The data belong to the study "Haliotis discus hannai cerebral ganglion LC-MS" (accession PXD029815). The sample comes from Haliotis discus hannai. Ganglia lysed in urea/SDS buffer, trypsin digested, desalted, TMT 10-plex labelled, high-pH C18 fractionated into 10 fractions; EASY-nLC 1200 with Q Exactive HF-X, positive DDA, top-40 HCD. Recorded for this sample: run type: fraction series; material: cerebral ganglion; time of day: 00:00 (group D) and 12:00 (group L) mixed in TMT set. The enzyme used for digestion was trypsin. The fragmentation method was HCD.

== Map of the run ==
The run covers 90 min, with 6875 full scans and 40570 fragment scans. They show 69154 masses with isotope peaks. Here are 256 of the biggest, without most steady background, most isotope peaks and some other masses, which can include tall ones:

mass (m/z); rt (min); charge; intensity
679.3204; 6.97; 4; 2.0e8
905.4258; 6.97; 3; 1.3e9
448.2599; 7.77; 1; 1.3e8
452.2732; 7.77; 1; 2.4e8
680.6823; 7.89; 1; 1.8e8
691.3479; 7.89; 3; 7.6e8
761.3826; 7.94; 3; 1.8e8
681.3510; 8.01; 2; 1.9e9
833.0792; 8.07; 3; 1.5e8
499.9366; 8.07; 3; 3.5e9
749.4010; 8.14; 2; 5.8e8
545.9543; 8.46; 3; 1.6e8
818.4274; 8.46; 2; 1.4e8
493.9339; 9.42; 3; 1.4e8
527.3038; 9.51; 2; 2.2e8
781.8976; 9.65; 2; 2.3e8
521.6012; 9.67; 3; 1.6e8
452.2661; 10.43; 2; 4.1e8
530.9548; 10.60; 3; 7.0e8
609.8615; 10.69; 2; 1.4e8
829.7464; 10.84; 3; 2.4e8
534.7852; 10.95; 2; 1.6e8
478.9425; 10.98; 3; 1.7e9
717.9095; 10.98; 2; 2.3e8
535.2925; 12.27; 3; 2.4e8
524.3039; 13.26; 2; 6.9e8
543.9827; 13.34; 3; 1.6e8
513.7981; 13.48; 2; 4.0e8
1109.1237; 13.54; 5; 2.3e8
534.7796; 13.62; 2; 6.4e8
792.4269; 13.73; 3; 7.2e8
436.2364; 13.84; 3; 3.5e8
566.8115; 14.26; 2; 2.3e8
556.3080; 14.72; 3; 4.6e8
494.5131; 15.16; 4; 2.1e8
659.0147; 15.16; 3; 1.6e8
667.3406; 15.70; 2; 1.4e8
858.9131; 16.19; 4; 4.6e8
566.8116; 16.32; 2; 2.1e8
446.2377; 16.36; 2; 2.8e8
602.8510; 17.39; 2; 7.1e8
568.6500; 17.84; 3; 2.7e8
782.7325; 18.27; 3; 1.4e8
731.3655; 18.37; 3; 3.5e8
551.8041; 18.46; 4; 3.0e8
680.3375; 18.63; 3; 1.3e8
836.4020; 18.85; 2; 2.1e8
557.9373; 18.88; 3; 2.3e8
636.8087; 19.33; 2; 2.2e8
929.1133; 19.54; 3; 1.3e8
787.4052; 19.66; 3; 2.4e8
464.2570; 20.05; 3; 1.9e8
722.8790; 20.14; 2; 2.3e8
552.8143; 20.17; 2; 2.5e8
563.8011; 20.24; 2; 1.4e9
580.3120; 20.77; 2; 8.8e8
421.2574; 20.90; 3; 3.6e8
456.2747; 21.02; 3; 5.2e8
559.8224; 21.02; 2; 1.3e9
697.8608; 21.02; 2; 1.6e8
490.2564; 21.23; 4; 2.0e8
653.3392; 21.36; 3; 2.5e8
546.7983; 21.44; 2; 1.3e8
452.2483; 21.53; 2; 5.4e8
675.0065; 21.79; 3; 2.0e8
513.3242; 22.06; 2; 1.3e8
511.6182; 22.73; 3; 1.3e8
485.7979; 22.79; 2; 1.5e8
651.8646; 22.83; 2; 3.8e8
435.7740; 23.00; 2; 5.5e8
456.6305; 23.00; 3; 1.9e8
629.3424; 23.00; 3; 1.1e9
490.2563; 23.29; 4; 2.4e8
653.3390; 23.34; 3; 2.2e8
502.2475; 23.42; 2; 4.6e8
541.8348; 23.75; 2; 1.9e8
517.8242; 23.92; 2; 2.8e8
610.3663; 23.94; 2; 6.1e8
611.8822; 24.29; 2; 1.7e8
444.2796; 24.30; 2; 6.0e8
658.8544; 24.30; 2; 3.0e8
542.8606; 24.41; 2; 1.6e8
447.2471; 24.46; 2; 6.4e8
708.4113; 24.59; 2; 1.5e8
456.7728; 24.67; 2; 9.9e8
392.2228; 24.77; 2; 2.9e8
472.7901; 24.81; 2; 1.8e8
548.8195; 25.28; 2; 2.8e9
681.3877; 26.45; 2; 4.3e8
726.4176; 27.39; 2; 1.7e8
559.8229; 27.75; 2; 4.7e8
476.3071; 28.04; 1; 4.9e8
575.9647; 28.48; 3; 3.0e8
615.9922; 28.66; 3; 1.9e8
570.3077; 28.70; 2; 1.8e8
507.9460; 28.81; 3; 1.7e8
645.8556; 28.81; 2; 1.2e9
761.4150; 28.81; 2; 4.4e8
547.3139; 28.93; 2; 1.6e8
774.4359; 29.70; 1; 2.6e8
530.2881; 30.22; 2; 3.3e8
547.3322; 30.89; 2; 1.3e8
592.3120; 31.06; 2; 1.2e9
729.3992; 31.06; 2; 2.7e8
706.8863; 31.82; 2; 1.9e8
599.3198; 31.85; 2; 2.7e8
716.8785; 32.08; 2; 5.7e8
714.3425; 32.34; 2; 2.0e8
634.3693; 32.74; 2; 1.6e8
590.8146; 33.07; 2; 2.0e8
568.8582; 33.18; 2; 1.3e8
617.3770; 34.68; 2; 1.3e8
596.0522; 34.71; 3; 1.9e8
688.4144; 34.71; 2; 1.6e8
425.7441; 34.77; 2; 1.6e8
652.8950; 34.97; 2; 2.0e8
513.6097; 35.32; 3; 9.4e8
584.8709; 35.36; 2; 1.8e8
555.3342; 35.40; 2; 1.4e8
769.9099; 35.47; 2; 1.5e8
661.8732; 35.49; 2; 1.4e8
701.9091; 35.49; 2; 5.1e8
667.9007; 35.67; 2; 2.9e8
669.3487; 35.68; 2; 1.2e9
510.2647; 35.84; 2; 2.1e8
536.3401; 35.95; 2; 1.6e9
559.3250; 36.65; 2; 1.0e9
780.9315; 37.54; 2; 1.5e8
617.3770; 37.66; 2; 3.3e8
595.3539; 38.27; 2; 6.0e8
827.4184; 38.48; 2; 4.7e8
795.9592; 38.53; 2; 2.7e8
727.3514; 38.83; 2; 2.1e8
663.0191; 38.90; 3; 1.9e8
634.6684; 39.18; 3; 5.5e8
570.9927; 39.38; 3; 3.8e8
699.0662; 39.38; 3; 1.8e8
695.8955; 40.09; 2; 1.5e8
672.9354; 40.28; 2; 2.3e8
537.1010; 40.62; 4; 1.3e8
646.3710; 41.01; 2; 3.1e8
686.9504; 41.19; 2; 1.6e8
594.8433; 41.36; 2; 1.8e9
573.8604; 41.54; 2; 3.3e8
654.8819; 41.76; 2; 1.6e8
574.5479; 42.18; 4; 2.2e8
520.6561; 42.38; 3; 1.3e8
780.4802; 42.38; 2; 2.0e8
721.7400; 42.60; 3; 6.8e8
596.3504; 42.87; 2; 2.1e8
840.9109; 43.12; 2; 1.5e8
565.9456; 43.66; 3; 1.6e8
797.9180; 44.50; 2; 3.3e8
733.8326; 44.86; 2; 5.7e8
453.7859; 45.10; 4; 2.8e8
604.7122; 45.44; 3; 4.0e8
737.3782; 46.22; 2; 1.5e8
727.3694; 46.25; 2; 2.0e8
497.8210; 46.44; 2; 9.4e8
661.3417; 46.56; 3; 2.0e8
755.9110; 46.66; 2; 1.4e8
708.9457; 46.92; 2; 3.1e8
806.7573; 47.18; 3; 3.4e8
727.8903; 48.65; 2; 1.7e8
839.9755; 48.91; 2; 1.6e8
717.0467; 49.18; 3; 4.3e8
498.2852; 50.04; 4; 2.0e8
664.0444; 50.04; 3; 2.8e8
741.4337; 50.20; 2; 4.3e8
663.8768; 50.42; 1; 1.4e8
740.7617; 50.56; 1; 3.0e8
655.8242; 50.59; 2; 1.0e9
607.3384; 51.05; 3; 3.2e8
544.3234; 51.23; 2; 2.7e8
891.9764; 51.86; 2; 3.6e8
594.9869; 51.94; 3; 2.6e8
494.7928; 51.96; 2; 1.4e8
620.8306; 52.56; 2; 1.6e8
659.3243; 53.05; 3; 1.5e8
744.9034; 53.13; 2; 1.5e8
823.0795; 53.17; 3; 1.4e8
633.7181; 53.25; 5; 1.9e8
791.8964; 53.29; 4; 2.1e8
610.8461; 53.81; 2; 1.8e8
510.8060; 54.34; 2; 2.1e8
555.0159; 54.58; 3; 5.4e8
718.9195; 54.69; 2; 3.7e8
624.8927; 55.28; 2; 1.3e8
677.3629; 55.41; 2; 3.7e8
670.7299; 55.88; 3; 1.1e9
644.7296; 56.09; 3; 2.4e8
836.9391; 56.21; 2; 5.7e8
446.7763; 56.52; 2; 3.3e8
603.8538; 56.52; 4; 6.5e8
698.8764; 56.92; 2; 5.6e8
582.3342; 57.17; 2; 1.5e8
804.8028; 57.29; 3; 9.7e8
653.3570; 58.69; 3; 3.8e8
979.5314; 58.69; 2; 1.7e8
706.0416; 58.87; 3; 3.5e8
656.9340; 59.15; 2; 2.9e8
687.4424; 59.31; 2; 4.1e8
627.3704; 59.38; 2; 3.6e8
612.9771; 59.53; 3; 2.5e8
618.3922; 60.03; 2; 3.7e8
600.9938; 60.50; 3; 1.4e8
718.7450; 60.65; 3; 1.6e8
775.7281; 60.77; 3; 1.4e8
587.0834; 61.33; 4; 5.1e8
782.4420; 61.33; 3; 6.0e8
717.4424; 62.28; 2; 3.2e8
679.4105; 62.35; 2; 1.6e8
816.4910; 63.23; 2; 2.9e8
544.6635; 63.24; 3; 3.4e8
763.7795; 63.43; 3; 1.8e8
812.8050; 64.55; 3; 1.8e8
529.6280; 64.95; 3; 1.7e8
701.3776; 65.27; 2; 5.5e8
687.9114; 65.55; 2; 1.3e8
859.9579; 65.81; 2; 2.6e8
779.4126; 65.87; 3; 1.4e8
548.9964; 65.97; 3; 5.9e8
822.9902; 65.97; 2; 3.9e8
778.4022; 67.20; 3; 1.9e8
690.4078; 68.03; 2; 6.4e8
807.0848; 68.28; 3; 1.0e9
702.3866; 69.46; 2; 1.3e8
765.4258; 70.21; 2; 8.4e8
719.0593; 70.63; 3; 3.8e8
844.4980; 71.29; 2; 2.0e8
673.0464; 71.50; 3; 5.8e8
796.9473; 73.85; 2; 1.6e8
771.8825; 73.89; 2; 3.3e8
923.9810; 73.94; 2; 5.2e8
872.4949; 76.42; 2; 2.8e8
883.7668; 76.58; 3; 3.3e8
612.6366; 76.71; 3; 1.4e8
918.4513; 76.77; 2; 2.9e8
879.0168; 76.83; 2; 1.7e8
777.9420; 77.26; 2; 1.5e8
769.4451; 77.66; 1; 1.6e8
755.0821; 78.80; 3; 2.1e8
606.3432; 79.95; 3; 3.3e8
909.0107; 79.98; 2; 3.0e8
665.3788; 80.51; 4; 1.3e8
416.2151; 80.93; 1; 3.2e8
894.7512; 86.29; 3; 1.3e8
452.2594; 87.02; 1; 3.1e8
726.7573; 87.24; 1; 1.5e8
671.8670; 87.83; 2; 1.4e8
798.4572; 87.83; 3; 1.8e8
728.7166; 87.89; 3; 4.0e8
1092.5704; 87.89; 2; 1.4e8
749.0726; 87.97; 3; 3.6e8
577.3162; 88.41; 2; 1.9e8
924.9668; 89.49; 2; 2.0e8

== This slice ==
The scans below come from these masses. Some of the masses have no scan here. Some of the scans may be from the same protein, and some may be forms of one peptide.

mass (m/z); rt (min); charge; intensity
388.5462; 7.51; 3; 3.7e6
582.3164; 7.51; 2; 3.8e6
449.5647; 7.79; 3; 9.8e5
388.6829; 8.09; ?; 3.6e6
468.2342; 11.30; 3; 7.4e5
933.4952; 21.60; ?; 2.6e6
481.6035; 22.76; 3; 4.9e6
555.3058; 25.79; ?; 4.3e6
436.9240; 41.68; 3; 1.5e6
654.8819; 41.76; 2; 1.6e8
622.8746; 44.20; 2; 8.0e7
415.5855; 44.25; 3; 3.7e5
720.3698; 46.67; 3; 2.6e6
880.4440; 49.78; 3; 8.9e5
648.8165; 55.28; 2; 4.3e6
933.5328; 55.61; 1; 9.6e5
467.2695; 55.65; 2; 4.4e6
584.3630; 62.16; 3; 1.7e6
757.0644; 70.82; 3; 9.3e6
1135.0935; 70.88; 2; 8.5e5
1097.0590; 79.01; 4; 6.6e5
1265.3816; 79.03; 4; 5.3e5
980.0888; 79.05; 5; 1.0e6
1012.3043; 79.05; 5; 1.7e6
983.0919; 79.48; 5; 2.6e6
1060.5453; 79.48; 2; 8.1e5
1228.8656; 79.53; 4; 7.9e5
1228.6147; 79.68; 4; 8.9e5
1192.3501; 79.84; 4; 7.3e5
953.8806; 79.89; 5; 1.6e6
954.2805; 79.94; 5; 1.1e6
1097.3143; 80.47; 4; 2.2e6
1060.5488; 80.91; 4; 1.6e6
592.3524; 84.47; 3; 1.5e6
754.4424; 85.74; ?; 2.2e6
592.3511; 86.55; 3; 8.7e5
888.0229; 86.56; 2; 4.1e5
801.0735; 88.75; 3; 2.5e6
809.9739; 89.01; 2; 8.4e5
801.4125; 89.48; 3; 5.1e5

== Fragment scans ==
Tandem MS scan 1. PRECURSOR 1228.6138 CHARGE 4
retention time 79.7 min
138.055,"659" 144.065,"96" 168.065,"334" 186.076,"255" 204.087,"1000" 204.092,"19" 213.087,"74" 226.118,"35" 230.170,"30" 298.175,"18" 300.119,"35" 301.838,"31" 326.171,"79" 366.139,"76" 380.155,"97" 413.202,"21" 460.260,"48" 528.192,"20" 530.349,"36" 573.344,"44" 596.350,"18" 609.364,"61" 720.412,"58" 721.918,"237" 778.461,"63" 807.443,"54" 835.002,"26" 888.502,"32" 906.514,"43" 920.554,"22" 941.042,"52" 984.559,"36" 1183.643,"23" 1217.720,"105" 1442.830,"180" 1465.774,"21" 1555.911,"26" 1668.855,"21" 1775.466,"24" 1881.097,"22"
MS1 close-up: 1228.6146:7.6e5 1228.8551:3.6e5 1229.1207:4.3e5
Marked peaks: nothing assigned
Peptide candidates: no peptide assigned

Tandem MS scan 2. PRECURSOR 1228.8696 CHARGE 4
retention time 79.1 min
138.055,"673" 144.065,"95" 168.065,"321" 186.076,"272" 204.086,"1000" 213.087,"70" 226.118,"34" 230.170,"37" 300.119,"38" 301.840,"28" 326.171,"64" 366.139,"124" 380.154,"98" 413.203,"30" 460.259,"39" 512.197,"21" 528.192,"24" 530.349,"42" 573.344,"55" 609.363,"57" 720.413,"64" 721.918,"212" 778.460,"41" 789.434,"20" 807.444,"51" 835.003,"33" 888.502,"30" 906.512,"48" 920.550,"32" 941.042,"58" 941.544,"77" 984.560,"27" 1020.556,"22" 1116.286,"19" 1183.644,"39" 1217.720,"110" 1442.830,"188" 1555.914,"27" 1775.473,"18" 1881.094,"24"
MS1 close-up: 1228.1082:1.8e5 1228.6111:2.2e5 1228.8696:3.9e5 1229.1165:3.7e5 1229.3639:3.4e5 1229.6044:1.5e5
Marked peaks: nothing assigned
Peptide candidates: unidentified

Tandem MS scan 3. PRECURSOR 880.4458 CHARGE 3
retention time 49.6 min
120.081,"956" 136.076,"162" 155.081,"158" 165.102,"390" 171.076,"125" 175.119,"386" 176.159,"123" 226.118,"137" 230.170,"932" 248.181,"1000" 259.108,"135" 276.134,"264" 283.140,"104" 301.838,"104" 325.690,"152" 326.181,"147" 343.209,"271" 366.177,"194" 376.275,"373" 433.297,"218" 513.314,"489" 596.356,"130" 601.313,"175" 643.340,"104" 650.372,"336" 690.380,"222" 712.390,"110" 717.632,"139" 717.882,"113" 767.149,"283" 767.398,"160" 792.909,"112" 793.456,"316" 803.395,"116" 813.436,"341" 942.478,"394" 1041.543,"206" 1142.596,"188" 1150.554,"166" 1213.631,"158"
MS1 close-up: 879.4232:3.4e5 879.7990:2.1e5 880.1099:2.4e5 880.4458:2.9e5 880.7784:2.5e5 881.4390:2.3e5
Marked peaks: 175.119 y1; 343.209 y3; 513.314 y5; 650.372 y6; 325.690 y6^2; 813.436 y7; 942.478 y8; 1041.543 y9; 1142.596 y10; 1213.631 y11; 1150.554 b9; 326.181 y3-NH3; 276.134 internal FQ; 120.081 imm(F); 136.076 imm(Y); 230.170 intact tag
Peptide candidates: {"(+229.16)-FQADTSVDGFQATVEYHGLPAR isolated at M+1": "90%"}

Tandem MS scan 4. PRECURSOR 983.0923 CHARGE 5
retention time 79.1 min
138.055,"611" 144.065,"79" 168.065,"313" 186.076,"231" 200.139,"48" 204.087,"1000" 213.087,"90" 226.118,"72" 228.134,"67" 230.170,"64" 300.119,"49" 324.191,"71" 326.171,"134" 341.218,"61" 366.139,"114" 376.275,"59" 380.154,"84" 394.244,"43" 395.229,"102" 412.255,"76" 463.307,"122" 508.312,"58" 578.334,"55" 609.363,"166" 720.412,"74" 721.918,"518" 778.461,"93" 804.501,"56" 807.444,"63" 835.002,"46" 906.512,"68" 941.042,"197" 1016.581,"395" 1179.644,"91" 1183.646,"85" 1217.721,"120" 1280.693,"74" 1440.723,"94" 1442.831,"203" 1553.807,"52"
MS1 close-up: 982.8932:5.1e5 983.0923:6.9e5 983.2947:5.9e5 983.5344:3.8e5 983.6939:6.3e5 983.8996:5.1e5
Marked peaks: nothing assigned
Peptide candidates: no peptide assigned

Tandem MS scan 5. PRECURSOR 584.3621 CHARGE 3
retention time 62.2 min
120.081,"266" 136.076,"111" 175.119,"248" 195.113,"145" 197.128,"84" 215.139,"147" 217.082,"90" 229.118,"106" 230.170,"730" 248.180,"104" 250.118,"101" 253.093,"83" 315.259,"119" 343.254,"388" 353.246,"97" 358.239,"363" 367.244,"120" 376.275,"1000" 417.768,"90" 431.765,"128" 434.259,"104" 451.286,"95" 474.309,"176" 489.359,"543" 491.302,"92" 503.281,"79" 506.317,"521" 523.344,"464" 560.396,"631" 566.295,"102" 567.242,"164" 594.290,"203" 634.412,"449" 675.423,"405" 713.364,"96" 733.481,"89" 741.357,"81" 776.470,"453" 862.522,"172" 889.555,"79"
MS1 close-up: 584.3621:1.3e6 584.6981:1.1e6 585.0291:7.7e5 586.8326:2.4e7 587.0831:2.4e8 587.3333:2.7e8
Marked peaks: 376.275 y1; 489.359 y2; 560.396 y3; 675.423 y4; 776.470 y5; 889.555 y6; 634.412 b3; 733.481 b4; 367.244 b4^2; 862.522 b5; 431.765 b5^2; 358.239 b4-H2O^2; 197.128 internal IT-H2O; 215.139 internal IT; 217.082 internal TD; 229.118 internal VE; 136.076 imm(Y); 230.170 intact tag
Peptide candidates: {"LYK(+229.16)VEITDALK(+229.16)": "99%"}

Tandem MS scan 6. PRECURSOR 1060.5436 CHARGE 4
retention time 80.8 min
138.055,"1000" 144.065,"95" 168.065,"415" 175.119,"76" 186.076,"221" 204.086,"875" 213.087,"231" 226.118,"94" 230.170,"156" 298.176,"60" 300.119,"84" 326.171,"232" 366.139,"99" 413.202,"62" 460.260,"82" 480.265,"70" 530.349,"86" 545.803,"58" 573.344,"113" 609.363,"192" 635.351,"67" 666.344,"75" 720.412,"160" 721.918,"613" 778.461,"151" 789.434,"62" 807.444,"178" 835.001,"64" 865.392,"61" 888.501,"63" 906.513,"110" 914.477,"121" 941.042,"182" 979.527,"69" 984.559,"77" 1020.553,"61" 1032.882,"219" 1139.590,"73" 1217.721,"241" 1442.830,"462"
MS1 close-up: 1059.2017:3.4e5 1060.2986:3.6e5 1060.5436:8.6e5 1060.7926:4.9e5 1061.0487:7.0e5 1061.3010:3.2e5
Marked peaks: nothing assigned
Peptide candidates: unidentified

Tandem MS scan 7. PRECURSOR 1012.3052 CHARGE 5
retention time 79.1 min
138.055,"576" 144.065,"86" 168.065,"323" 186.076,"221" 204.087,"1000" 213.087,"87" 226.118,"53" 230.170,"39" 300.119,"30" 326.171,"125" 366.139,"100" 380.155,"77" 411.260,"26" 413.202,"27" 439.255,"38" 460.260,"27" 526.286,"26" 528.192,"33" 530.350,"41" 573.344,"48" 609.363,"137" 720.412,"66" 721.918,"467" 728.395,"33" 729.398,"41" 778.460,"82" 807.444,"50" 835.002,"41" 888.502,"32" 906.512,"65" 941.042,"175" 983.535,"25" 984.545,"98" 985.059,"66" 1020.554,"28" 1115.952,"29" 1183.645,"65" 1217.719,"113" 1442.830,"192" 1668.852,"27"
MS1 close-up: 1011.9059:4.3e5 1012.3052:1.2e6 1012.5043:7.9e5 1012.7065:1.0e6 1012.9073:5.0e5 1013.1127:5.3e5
Marked peaks: 530.350 y3; 1217.719 y9; 609.363 y9^2; 1442.830 y11; 721.918 y11^2; 778.460 y12^2; 835.002 y13^2; 941.042 y15^2; 460.260 b2; 573.344 b3; 720.412 b4; 807.444 b5; 906.512 b6; 1020.554 b7; 888.502 b6-H2O; 138.055 HexNAc fragment; 144.065 HexNAc fragment; 168.065 HexNAc-2H2O; 186.076 HexNAc-H2O; 204.087 HexNAc; 366.139 HexHexNAc; 528.192 Hex2HexNAc; 1115.952 Y0^3; 1183.645 Y1^3; 213.087 internal PD; 226.118 internal PQ; 300.119 internal SPD; 326.171 internal PDI; 413.202 internal LSPD; 439.255 internal PDIL; 230.170 intact tag
Peptide candidates: {"(+229.16)-TELFSVNGTSLSPDILPQPTVAYRPGK(+229.16) carrying about 1712 Da of N-glycan of unsettled composition": "90%"}

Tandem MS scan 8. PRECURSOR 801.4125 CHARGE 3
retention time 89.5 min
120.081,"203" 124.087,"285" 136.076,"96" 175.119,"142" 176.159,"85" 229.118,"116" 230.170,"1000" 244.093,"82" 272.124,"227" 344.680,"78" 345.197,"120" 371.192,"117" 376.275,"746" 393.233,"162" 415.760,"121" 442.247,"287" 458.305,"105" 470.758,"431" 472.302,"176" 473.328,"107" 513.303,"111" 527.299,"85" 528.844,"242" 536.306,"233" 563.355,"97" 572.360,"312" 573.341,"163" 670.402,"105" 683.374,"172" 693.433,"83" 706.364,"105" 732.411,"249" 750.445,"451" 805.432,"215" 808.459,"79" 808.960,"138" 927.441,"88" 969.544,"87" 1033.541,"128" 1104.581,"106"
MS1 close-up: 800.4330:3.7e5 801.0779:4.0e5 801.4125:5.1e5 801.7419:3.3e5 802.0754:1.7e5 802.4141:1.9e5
Marked peaks: 376.275 y1; 536.306 y2; 683.374 y3; 927.441 y5; 706.364 b4; 805.432 b5; 1033.541 b7; 1104.581 b8; 969.544 b7-CH4SO; 371.192 internal LEQ; 120.081 imm(F); 230.170 intact tag
Peptide candidates: {"(+229.16)-LM(+15.99)ESVLDALEQDEFC(+57.02)K(+229.16) isolated at M+1": "90%"}

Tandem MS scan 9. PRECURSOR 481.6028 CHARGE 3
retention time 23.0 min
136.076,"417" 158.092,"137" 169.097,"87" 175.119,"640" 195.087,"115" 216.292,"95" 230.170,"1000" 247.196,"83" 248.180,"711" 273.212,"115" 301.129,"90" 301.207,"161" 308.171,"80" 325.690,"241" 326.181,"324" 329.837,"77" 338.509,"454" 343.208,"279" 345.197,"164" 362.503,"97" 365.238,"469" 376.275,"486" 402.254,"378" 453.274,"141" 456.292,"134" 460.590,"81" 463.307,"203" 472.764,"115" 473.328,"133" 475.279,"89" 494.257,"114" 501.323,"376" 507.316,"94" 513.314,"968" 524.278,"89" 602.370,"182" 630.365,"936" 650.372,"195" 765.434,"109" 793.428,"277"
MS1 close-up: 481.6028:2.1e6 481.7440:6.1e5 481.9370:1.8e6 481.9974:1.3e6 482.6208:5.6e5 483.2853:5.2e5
Marked peaks: 175.119 y1; 343.208 y3; 456.292 y4; 513.314 y5; 650.372 y6; 325.690 y6^2; 301.207 b1; 402.254 b2; 501.323 b3; 630.365 b4; 793.428 b5; 494.257 b7^2; 158.092 y1-NH3; 326.181 y3-NH3; 273.212 a1; 473.328 a3; 602.370 a4; 765.434 a5; 169.097 internal PA; 195.087 internal HG; 301.129 internal YH; 308.171 internal HGL; 136.076 imm(Y); 230.170 intact tag
Peptide candidates: {"(+229.16)-ATVEYHGLPAR": "99%"}

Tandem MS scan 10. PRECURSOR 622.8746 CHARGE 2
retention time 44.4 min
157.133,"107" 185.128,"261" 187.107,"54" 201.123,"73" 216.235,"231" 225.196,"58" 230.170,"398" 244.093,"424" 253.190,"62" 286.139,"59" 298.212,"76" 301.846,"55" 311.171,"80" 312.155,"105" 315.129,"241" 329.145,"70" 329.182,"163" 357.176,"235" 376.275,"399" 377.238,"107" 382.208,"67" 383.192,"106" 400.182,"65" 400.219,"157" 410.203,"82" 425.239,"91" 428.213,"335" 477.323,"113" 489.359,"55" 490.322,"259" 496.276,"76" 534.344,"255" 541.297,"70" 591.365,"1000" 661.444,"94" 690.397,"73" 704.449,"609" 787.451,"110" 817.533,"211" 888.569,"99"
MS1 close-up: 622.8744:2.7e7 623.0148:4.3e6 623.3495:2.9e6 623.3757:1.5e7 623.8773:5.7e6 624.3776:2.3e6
Marked peaks: 376.275 y1; 477.323 y2; 534.344 y3; 591.365 y4; 704.449 y5; 817.533 y6; 888.569 y7; 244.093 b3; 357.176 b4; 428.213 b5; 541.297 b6; 410.203 b5-H2O; 329.182 a4; 400.219 a5; 157.133 internal IA-CO; 185.128 internal IA; 286.139 internal GDI; 298.212 internal IAI; 230.170 intact tag
Peptide candidates: {"AGDIAILGGTK(+229.16)": "99%"}

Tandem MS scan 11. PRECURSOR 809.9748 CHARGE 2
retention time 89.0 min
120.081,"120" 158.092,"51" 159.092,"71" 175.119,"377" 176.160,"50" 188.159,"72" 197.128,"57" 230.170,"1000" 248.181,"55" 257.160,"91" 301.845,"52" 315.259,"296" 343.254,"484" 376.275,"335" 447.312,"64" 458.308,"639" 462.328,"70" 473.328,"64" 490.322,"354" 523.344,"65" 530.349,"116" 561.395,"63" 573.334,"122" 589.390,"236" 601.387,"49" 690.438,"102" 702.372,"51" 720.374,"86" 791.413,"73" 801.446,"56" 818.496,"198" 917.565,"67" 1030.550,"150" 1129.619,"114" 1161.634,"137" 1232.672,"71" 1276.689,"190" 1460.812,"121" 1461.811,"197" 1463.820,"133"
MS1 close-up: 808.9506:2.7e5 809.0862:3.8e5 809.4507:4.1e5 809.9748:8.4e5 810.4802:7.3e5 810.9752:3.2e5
Marked peaks: 175.119 y1; 458.308 y4; 573.334 y5; 702.372 y6; 801.446 y7; 1030.550 y9; 1129.619 y10; 1276.689 y11; 343.254 b1; 490.322 b2; 589.390 b3; 690.438 b4; 818.496 b5; 917.565 b6; 1161.634 b8; 1232.672 b9; 158.092 y1-NH3; 257.160 y2-NH3; 315.259 a1; 462.328 a2; 561.395 a3; 120.081 imm(F); 230.170 intact tag
Peptide candidates: {"(+229.16)-LFVTQVEDALVR": "99%"}

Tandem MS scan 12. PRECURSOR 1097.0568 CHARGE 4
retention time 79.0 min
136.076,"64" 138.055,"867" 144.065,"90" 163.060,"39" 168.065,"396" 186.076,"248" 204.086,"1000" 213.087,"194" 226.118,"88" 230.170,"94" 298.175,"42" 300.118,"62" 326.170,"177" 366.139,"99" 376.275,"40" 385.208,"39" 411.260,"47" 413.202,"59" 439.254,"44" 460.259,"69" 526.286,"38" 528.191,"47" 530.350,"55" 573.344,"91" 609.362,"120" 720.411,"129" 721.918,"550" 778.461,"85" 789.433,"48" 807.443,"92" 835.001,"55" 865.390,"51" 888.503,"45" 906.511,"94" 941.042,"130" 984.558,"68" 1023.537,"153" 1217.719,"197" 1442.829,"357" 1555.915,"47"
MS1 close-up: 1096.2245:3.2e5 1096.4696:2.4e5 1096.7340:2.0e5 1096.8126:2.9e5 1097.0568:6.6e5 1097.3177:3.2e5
Marked peaks: nothing assigned
Peptide candidates: no reliable match

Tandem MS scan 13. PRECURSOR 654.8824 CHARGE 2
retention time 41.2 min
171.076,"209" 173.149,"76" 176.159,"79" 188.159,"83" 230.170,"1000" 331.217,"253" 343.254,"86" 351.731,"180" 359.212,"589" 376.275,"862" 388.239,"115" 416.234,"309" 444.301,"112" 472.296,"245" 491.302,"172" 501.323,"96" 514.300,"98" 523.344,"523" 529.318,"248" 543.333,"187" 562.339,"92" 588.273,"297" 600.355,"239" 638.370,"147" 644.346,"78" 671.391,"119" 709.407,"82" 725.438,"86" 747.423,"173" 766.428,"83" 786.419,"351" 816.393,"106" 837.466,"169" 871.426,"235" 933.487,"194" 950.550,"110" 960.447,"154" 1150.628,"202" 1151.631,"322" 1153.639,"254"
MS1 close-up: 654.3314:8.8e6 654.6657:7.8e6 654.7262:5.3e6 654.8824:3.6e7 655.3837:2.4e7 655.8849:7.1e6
Marked peaks: 376.275 y1; 491.302 y2; 562.339 y3; 709.407 y4; 416.234 b2; 529.318 b3; 600.355 b4; 747.423 b5; 933.487 b7; 388.239 a2; 501.323 a3; 230.170 intact tag
Peptide candidates: {"(+229.16)-GEIAFAN(+0.98)K(+229.16)": "85%", "(+229.16)-EGIAFAN(+0.98)K(+229.16)": "15%"}
Two adjacent residues could be the other way round.

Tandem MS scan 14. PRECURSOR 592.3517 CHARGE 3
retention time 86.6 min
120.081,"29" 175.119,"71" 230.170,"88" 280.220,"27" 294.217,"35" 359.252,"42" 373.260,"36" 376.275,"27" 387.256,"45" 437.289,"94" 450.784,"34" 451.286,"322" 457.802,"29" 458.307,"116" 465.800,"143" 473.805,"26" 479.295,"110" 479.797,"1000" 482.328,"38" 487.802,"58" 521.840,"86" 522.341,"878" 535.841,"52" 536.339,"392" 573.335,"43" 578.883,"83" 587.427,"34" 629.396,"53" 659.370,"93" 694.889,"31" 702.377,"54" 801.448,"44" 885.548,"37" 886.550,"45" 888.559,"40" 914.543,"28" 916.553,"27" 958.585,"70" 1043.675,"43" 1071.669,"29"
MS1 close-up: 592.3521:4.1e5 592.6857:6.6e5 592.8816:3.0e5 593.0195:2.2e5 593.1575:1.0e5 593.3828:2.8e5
Compared with scan 11, the neutral mass is about 156.10 Da heavier. Recurring here: that scan's y1, y4, y5, y6 and y7.
Marked peaks: 175.119 y1; 458.307 y4; 573.335 y5; 702.377 y6; 801.448 y7; 487.802 b6^2; 659.370 b9^2; 694.889 b10^2; 482.328 b2-NH3; 629.396 b3-NH3; 120.081 imm(F); 230.170 intact tag
Peptide candidates: {"(+229.16)-RLFVTQVEDALVR": "99%"}

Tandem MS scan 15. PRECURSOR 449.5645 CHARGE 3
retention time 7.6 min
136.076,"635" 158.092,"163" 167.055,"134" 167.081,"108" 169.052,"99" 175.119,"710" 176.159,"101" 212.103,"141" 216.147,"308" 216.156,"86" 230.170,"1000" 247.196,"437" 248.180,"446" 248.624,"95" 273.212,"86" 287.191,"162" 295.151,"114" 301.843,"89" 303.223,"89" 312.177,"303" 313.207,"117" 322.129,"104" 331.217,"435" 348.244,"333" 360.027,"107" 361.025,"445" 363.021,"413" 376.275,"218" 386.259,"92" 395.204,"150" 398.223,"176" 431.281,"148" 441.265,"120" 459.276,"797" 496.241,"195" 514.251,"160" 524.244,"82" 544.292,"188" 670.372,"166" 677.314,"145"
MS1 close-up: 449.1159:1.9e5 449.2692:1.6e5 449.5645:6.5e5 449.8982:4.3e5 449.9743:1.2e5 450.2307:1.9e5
Marked peaks: 175.119 y1; 312.177 y2; 514.251 y3; 677.314 y4; 331.217 b1; 459.276 b2; 670.372 b4; 158.092 y1-NH3; 295.151 y2-NH3; 496.241 y3-H2O; 441.265 b2-H2O; 303.223 a1; 431.281 a2; 212.103 internal PN; 136.076 imm(Y); 230.170 intact tag
Peptide candidates: {"(+229.16)-TQPNYW(+15.99)HR": "90%"}

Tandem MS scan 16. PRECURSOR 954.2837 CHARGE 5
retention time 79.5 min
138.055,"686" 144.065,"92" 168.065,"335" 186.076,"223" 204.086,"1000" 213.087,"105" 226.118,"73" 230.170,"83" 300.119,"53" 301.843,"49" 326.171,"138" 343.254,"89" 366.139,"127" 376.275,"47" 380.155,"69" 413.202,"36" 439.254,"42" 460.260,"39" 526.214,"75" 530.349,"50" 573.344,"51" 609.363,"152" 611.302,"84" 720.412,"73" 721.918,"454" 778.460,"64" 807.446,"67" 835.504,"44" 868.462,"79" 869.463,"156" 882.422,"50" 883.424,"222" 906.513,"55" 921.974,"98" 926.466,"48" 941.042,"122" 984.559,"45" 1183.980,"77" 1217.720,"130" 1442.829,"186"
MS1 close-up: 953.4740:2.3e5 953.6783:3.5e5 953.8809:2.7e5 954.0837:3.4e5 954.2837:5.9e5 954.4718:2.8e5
Marked peaks: nothing assigned
Peptide candidates: unknown

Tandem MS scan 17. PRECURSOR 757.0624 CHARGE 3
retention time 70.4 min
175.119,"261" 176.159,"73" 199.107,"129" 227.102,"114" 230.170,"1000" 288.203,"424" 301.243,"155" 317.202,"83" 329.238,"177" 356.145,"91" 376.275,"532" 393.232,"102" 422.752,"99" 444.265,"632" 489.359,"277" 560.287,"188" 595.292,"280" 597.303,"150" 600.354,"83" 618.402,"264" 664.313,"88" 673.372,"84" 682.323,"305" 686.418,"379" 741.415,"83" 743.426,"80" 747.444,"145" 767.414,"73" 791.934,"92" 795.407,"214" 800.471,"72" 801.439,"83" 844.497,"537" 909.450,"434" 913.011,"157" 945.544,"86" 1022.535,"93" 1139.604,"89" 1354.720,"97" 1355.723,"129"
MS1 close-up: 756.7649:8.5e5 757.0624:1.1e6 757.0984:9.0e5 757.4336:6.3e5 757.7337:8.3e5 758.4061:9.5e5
Marked peaks: 376.275 y1; 489.359 y2; 618.402 y3; 747.444 y4; 844.497 y5; 422.752 y5^2; 945.544 y6; 317.202 b1; 595.292 b3; 682.323 b4; 795.407 b5; 909.450 b6; 1022.535 b7; 664.313 b4-H2O; 767.414 a5; 199.107 internal TP; 227.102 internal PE; 356.145 internal PEE; 230.170 intact tag
Peptide candidates: {"(+229.16)-SYDSLNLNGMTPEELK(+229.16)": "99%"}

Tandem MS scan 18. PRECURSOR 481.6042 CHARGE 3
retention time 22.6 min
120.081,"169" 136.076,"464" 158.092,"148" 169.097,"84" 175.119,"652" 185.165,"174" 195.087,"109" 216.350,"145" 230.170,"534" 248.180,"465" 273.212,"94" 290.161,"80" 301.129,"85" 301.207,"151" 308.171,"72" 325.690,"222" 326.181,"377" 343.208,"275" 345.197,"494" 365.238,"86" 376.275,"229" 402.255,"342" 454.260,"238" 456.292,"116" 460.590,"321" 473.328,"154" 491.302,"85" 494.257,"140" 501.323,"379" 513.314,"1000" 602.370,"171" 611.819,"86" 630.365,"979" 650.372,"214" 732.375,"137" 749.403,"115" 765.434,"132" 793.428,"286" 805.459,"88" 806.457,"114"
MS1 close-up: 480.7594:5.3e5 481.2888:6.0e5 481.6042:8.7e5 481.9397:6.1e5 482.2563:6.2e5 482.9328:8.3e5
The same precursor as scan 9 and at about the same time. Shared peaks include that scan's b5, b7^2, y1, y3, y4, y5, y6 and y6^2.
Marked peaks: 175.119 y1; 343.208 y3; 456.292 y4; 513.314 y5; 650.372 y6; 325.690 y6^2; 301.207 b1; 402.255 b2; 501.323 b3; 630.365 b4; 793.428 b5; 494.257 b7^2; 158.092 y1-NH3; 326.181 y3-NH3; 273.212 a1; 473.328 a3; 602.370 a4; 765.434 a5; 169.097 internal PA; 195.087 internal HG; 301.129 internal YH; 308.171 internal HGL; 136.076 imm(Y); 230.170 intact tag
Peptide candidates: {"(+229.16)-ATVEYHGLPAR": "99%"}

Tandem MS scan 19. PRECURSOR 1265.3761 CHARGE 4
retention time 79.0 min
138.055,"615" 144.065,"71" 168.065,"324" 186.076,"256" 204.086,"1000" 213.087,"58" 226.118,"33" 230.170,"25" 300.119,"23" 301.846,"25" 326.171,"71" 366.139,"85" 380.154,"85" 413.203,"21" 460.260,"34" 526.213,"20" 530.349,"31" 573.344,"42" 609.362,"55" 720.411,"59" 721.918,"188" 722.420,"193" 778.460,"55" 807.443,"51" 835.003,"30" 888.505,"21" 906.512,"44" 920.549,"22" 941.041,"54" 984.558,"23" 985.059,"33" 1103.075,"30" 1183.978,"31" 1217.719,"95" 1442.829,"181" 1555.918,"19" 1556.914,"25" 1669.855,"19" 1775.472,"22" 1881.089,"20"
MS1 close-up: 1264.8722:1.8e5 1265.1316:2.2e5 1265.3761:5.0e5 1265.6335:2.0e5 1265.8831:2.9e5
Marked peaks: nothing assigned
Peptide candidates: no peptide assigned

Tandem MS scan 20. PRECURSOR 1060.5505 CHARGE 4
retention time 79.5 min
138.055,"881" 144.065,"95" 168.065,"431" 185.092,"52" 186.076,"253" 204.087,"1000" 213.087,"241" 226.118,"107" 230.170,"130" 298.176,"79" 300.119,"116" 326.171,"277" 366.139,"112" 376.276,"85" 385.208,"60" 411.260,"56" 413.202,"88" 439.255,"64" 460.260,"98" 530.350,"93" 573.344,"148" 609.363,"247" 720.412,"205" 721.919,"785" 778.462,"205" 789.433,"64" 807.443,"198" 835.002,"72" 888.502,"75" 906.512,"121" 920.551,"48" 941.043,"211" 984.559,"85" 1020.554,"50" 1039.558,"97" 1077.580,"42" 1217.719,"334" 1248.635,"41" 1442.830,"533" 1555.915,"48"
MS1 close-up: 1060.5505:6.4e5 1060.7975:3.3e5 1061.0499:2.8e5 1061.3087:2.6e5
Marked peaks: nothing assigned
Peptide candidates: not identified

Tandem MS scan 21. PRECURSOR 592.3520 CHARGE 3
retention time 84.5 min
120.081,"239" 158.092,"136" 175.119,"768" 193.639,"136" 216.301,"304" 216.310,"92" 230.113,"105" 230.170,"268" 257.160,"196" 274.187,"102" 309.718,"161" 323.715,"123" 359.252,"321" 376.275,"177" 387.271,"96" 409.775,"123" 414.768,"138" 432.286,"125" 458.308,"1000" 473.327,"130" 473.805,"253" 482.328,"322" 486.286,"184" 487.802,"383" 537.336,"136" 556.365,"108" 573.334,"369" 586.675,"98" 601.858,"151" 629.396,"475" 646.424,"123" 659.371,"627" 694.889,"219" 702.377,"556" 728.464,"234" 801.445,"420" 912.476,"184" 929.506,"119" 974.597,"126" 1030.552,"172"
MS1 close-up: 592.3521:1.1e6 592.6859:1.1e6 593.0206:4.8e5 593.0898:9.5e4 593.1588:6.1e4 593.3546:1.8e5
Same precursor as scan 14, but 2 min earlier. Recurring here: scan 14's b6^2, b9^2, b10^2, y1, y4, y5, y6 and y7.
Marked peaks: 175.119 y1; 274.187 y2; 387.271 y3; 458.308 y4; 573.334 y5; 702.377 y6; 801.445 y7; 929.506 y8; 1030.552 y9; 193.639 b1^2; 646.424 b3; 323.715 b3^2; 974.597 b6; 487.802 b6^2; 537.336 b7^2; 601.858 b8^2; 659.371 b9^2; 694.889 b10^2; 158.092 y1-NH3; 257.160 y2-NH3; 912.476 y8-NH3; 482.328 b2-NH3; 629.396 b3-NH3; 728.464 b4-NH3; 414.768 b5-H2O^2; 586.675 prec-NH3^3; 230.113 internal TQ; 120.081 imm(F); 230.170 intact tag
Peptide candidates: {"(+229.16)-RLFVTQVEDALVR": "99%"}

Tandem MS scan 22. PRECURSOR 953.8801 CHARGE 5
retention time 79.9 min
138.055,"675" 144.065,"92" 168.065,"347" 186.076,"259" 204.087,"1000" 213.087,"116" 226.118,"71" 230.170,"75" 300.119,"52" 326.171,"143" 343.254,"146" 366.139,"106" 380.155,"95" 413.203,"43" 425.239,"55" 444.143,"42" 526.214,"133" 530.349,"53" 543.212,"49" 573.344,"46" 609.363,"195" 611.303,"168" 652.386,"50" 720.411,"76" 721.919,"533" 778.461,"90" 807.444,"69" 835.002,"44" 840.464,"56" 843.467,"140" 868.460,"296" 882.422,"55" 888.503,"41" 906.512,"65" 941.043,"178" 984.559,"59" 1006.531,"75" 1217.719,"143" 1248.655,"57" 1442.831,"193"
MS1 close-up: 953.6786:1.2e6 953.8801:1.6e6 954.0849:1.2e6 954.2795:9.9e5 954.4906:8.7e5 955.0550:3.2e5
Marked peaks: nothing assigned
Peptide candidates: no peptide assigned

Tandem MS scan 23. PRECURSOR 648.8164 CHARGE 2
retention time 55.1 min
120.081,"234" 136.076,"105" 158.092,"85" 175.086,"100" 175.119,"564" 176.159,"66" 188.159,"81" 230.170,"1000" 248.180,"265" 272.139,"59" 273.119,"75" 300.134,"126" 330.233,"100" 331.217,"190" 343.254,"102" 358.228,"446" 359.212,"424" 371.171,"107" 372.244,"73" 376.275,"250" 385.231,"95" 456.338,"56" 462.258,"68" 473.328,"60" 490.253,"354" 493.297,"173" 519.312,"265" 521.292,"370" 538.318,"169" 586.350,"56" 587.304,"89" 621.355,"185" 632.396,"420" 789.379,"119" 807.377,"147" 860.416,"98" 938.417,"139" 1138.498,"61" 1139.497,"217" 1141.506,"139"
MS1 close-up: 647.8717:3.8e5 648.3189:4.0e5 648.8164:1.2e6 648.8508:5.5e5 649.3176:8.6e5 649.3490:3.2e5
Marked peaks: 175.119 y1; 807.377 y6; 938.417 y7; 359.212 b1; 490.253 b2; 587.304 b3; 860.416 b5; 158.092 y1-NH3; 273.119 y2-NH3; 331.217 a1; 462.258 a2; 371.171 internal PWS; 120.081 imm(F); 230.170 intact tag
Peptide candidates: {"(+229.16)-EMPWSFDR": "50%", "(+229.16)-EMPW(+15.99)AFDR": "20%"}
The evidence is split between these peptides.

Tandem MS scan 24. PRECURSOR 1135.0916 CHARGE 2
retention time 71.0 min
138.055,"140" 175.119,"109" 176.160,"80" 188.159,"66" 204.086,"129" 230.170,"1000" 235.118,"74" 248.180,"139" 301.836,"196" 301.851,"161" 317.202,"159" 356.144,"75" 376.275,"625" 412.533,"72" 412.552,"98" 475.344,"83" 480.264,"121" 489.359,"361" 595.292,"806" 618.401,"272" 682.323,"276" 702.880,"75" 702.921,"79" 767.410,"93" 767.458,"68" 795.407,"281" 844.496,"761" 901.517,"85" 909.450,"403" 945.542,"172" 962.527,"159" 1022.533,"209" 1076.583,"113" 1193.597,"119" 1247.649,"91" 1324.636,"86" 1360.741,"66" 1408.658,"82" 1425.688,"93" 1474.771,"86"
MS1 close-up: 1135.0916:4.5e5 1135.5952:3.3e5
The same neutral mass as scan 17, in a different charge state. Recurring here: scan 17's b5, b6, b7, y1, y2, y3, y5 and y6.
Marked peaks: 376.275 y1; 489.359 y2; 618.401 y3; 844.496 y5; 945.542 y6; 1076.583 y7; 1247.649 y9; 1360.741 y10; 1474.771 y11; 317.202 b1; 480.264 b2; 595.292 b3; 682.323 b4; 795.407 b5; 909.450 b6; 1022.533 b7; 1193.597 b9; 1324.636 b10; 1425.688 b11; 1408.658 b11-NH3; 767.410 a5; 356.144 internal PEE; 230.170 intact tag
Peptide candidates: {"(+229.16)-SYDSLNLNGMTPEELK(+229.16)": "99%"}

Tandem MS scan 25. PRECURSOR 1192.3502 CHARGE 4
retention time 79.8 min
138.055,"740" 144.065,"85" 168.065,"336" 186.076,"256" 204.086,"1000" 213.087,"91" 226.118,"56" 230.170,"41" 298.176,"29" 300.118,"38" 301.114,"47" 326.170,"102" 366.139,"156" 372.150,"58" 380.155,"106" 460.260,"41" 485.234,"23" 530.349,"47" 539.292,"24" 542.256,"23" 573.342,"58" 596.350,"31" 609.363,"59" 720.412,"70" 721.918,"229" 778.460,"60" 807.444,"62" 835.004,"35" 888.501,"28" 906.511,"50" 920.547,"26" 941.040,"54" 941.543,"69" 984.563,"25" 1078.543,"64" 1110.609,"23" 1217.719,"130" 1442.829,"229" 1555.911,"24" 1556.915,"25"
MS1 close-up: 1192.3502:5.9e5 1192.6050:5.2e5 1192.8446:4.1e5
Marked peaks: nothing assigned
Peptide candidates: no peptide assigned

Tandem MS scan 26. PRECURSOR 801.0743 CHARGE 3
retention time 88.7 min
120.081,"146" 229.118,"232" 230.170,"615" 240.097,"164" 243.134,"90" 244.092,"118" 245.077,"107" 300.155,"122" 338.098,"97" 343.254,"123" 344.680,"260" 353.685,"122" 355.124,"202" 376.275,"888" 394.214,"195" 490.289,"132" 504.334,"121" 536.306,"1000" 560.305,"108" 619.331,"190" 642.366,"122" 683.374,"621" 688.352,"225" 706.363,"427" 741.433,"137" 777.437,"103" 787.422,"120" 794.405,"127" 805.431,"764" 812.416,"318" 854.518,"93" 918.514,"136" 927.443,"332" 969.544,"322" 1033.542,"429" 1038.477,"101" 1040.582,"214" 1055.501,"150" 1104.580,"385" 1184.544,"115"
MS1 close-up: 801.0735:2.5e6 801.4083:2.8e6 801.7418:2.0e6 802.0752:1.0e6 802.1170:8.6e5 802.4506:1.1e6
Marked peaks: 376.275 y1; 536.306 y2; 683.374 y3; 812.416 y4; 927.443 y5; 1055.501 y6; 1184.544 y7; 343.254 b1; 490.289 b2; 619.331 b3; 706.363 b4; 805.431 b5; 918.514 b6; 1033.542 b7; 1104.580 b8; 794.405 y4-H2O; 1038.477 y6-NH3; 642.366 b4-CH4SO; 688.352 b4-H2O; 741.433 b5-CH4SO; 787.422 b5-H2O; 854.518 b6-CH4SO; 969.544 b7-CH4SO; 1040.582 b8-CH4SO; 777.437 a5; 229.118 internal LD; 243.134 internal LE; 244.092 internal QD; 245.077 internal DE; 300.155 internal LDA; 120.081 imm(F); 230.170 intact tag
Peptide candidates: {"(+229.16)-LM(+15.99)ESVLDALEQDEFC(+57.02)K(+229.16)": "99%"}

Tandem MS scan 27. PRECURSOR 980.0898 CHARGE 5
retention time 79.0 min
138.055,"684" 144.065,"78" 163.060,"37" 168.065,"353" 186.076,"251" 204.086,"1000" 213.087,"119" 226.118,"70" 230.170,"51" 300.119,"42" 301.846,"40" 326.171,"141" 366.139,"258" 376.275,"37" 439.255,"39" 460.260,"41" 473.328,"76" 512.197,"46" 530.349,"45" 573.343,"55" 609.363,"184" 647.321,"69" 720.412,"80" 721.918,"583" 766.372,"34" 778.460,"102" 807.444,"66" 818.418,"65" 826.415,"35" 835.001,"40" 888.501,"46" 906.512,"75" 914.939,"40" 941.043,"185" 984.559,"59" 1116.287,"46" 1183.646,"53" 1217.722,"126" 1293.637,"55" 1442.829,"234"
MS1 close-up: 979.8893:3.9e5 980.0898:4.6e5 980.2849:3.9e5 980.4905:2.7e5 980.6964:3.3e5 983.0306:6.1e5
Marked peaks: nothing assigned
Peptide candidates: none found

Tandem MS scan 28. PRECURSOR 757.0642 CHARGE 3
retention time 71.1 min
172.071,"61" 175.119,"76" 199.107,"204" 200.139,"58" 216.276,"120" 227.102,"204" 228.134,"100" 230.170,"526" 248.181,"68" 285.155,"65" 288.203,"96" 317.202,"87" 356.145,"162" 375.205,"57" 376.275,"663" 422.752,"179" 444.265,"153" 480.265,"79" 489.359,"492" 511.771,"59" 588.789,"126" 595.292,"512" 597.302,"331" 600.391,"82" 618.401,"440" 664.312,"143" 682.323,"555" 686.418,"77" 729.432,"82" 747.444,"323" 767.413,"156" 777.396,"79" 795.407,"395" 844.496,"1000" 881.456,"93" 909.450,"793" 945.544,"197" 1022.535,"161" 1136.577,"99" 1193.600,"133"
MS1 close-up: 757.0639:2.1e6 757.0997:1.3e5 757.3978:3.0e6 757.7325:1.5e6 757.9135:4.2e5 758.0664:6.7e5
Same neutral mass as scan 24, at another charge and at about the same time. The peaks in common include that scan's b6, b7, b9, y1, y2, y3, y5 and y6.
Marked peaks: 376.275 y1; 489.359 y2; 618.401 y3; 747.444 y4; 844.496 y5; 422.752 y5^2; 945.544 y6; 317.202 b1; 480.265 b2; 595.292 b3; 682.323 b4; 795.407 b5; 909.450 b6; 1022.535 b7; 1136.577 b8; 1193.600 b9; 600.391 y3-H2O; 729.432 y4-H2O; 664.312 b4-H2O; 777.396 b5-H2O; 767.413 a5; 881.456 a6; 172.071 internal NG; 199.107 internal TP; 200.139 internal LN-CO; 227.102 internal PE; 228.134 internal LN; 285.155 internal LNG; 356.145 internal PEE; 230.170 intact tag
Peptide candidates: {"(+229.16)-SYDSLNLNGMTPEELK(+229.16)": "99%"}

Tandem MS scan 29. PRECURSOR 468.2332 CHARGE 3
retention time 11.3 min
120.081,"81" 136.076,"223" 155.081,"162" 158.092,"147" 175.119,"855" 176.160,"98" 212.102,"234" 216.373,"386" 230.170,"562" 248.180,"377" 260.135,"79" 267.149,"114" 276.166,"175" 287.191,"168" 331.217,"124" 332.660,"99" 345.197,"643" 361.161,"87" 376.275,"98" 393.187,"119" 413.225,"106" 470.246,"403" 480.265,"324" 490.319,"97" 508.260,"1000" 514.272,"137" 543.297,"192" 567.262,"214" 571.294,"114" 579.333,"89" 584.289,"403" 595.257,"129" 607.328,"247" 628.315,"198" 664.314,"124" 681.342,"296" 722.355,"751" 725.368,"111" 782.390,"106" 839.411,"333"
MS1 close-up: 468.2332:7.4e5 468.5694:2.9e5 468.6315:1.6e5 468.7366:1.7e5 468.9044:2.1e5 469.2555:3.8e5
Marked peaks: 175.119 y1; 276.166 y2; 413.225 y3; 470.246 y4; 584.289 y5; 681.342 y6; 345.197 b1; 508.260 b2; 607.328 b3; 722.355 b4; 158.092 y1-NH3; 567.262 y5-NH3; 664.314 y6-NH3; 332.660 y6-NH3^2; 480.265 a2; 579.333 a3; 212.102 internal PN; 136.076 imm(Y); 230.170 intact tag
Peptide candidates: {"(+229.16)-DYVDPNGHTR": "90%"}

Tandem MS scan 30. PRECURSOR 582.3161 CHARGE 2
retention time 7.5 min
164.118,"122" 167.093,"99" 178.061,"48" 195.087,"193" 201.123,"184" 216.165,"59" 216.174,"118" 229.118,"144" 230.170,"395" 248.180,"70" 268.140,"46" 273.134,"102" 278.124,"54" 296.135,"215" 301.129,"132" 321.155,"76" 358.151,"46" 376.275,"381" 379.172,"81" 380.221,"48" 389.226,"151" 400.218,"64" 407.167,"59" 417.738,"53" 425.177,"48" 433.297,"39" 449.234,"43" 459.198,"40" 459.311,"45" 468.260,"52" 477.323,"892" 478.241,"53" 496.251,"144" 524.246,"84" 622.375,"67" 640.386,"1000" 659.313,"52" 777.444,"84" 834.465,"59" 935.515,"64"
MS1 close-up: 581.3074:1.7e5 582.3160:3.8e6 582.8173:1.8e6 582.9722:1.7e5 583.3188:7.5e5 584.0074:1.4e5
Marked peaks: 376.275 y1; 477.323 y2; 640.386 y3; 777.444 y4; 389.226 y4^2; 834.465 y5; 417.738 y5^2; 935.515 y6; 468.260 y6^2; 229.118 b2; 524.246 b5; 459.311 y2-H2O; 622.375 y3-H2O; 380.221 y4-H2O^2; 201.123 a2; 496.251 a5; 167.093 internal GH-CO; 195.087 internal GH; 273.134 internal HY-CO; 278.124 internal TGH-H2O; 296.135 internal TGH; 301.129 internal HY; 358.151 internal GHY; 425.177 internal ETGH; 459.198 internal TGHY; 230.170 intact tag
Peptide candidates: {"VETGHYTK(+229.16)": "99%"}

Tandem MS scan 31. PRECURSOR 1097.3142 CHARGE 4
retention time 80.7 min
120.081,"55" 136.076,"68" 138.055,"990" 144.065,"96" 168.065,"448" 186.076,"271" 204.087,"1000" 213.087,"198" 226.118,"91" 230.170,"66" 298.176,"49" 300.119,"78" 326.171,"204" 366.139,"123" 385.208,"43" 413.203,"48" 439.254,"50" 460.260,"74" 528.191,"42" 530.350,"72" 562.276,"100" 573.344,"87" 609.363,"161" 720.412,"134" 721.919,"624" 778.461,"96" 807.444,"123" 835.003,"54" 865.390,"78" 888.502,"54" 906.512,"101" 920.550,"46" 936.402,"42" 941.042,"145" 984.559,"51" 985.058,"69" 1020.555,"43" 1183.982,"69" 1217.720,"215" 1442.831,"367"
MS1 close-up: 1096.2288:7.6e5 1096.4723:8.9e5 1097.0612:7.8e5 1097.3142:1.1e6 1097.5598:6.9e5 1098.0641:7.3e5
Marked peaks: nothing assigned
Peptide candidates: none found

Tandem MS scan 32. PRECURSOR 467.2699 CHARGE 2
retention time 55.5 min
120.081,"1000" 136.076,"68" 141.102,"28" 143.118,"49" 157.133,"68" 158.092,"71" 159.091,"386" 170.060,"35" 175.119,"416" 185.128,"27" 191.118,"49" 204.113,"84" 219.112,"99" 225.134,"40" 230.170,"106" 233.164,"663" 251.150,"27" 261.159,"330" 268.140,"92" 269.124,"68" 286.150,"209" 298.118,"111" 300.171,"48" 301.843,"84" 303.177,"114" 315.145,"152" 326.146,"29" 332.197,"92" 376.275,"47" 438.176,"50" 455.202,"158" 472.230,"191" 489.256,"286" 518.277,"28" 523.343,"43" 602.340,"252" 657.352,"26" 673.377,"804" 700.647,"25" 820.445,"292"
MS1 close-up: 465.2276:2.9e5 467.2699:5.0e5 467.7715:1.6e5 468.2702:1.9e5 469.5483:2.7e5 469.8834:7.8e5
Marked peaks: 175.119 y1; 303.177 y2; 489.256 y3; 602.340 y4; 673.377 y5; 820.445 y6; 261.159 b2; 332.197 b3; 158.092 y1-NH3; 286.150 y2-NH3; 472.230 y3-NH3; 233.164 a2; 157.133 internal AI-CO; 185.128 internal AI; 191.118 internal FA-CO; 219.112 internal FA; 300.171 internal IW; 315.145 internal WQ; 518.277 internal FAIW; 120.081 imm(F); 159.091 imm(W)
Peptide candidates: {"IFAIWQR": "99%"}

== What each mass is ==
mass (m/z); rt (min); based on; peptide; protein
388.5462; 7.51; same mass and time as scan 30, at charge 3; VETGHYTK(+229.16); Hemocyanin type 1 (A0A7R6RYX0)
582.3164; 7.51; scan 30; VETGHYTK(+229.16); Hemocyanin type 1 (A0A7R6RYX0)
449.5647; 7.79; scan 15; (+229.16)-TQPNYW(+15.99)HR; Hemocyanin type 1 (A0A7R6RYX0)
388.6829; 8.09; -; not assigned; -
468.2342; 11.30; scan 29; (+229.16)-DYVDPNGHTR; Hemocyanin type 1 (A0A7R6RYX0)
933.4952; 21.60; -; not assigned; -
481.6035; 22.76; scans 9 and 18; (+229.16)-ATVEYHGLPAR; Hemocyanin type 1 (A0A7R6RYX0)
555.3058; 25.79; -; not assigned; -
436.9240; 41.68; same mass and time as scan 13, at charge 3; (+229.16)-GEIAFAN(+0.98)K(+229.16); Hemocyanin type 1 (A0A7R6RYX0)
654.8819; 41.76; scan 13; (+229.16)-GEIAFAN(+0.98)K(+229.16); Hemocyanin type 1 (A0A7R6RYX0)
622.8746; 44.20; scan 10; AGDIAILGGTK(+229.16); Hemocyanin type 1 (A0A7R6RYX0)
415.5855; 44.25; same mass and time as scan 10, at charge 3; AGDIAILGGTK(+229.16); Hemocyanin type 1 (A0A7R6RYX0)
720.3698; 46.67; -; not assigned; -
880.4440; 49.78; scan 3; (+229.16)-FQADTSVDGFQATVEYHGLPAR isolated at M+1; Hemocyanin type 1 (A0A7R6RYX0)
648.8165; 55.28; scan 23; (+229.16)-EMPWSFDR (uncertain); Hemocyanin type 1 (A0A7R6RYX0), if the peptide is right
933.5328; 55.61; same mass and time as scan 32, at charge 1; IFAIWQR; Hemocyanin type 1 (A0A7R6RYX0)
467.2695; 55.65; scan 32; IFAIWQR; Hemocyanin type 1 (A0A7R6RYX0)
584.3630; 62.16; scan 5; LYK(+229.16)VEITDALK(+229.16); Hemocyanin type 1 (A0A7R6RYX0)
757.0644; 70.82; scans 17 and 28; (+229.16)-SYDSLNLNGMTPEELK(+229.16); Hemocyanin type 1 (A0A7R6RYX0)
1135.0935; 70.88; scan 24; (+229.16)-SYDSLNLNGMTPEELK(+229.16); Hemocyanin type 1 (A0A7R6RYX0)
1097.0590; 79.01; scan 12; not assigned; -
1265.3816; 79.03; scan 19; not assigned; -
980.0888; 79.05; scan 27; not assigned; -
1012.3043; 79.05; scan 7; (+229.16)-TELFSVNGTSLSPDILPQPTVAYRPGK(+229.16), glycosylated (about 1712 Da of glycan, composition uncertain); Hemocyanin type 1 (A0A7R6RYX0)
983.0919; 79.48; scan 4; not assigned; -
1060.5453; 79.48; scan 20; not assigned; -
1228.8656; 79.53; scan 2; not assigned; -
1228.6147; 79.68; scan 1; not assigned; -
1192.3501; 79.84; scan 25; not assigned; -
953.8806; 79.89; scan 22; not assigned; -
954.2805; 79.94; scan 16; not assigned; -
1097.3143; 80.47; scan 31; not assigned; -
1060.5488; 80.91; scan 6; not assigned; -
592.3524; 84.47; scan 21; (+229.16)-RLFVTQVEDALVR; Hemocyanin type 1 (A0A7R6RYX0)
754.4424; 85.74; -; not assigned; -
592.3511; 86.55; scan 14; (+229.16)-RLFVTQVEDALVR; Hemocyanin type 1 (A0A7R6RYX0)
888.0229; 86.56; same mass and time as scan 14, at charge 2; (+229.16)-RLFVTQVEDALVR; Hemocyanin type 1 (A0A7R6RYX0)
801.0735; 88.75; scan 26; (+229.16)-LM(+15.99)ESVLDALEQDEFC(+57.02)K(+229.16); Hemocyanin type 1 (A0A7R6RYX0)
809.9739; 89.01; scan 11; (+229.16)-LFVTQVEDALVR; Hemocyanin type 1 (A0A7R6RYX0)
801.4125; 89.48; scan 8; (+229.16)-LM(+15.99)ESVLDALEQDEFC(+57.02)K(+229.16) isolated at M+1; Hemocyanin type 1 (A0A7R6RYX0)

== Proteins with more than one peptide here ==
- Scans 3, 5, 7, 8, 9, 10, 11, 13, 14, 15, 17, 18, 21, 24, 26, 28, 29, 30 and 32: 14 peptides of Hemocyanin type 1 (A0A7R6RYX0, Haliotis discus). These scans cover residues 135-150, 164-187, 233-239, 293-308, 398-424, 463-484, 509-521, 548-557, 774-784 and 793-803 of its 3420 residues. Scan 23 may belong here too.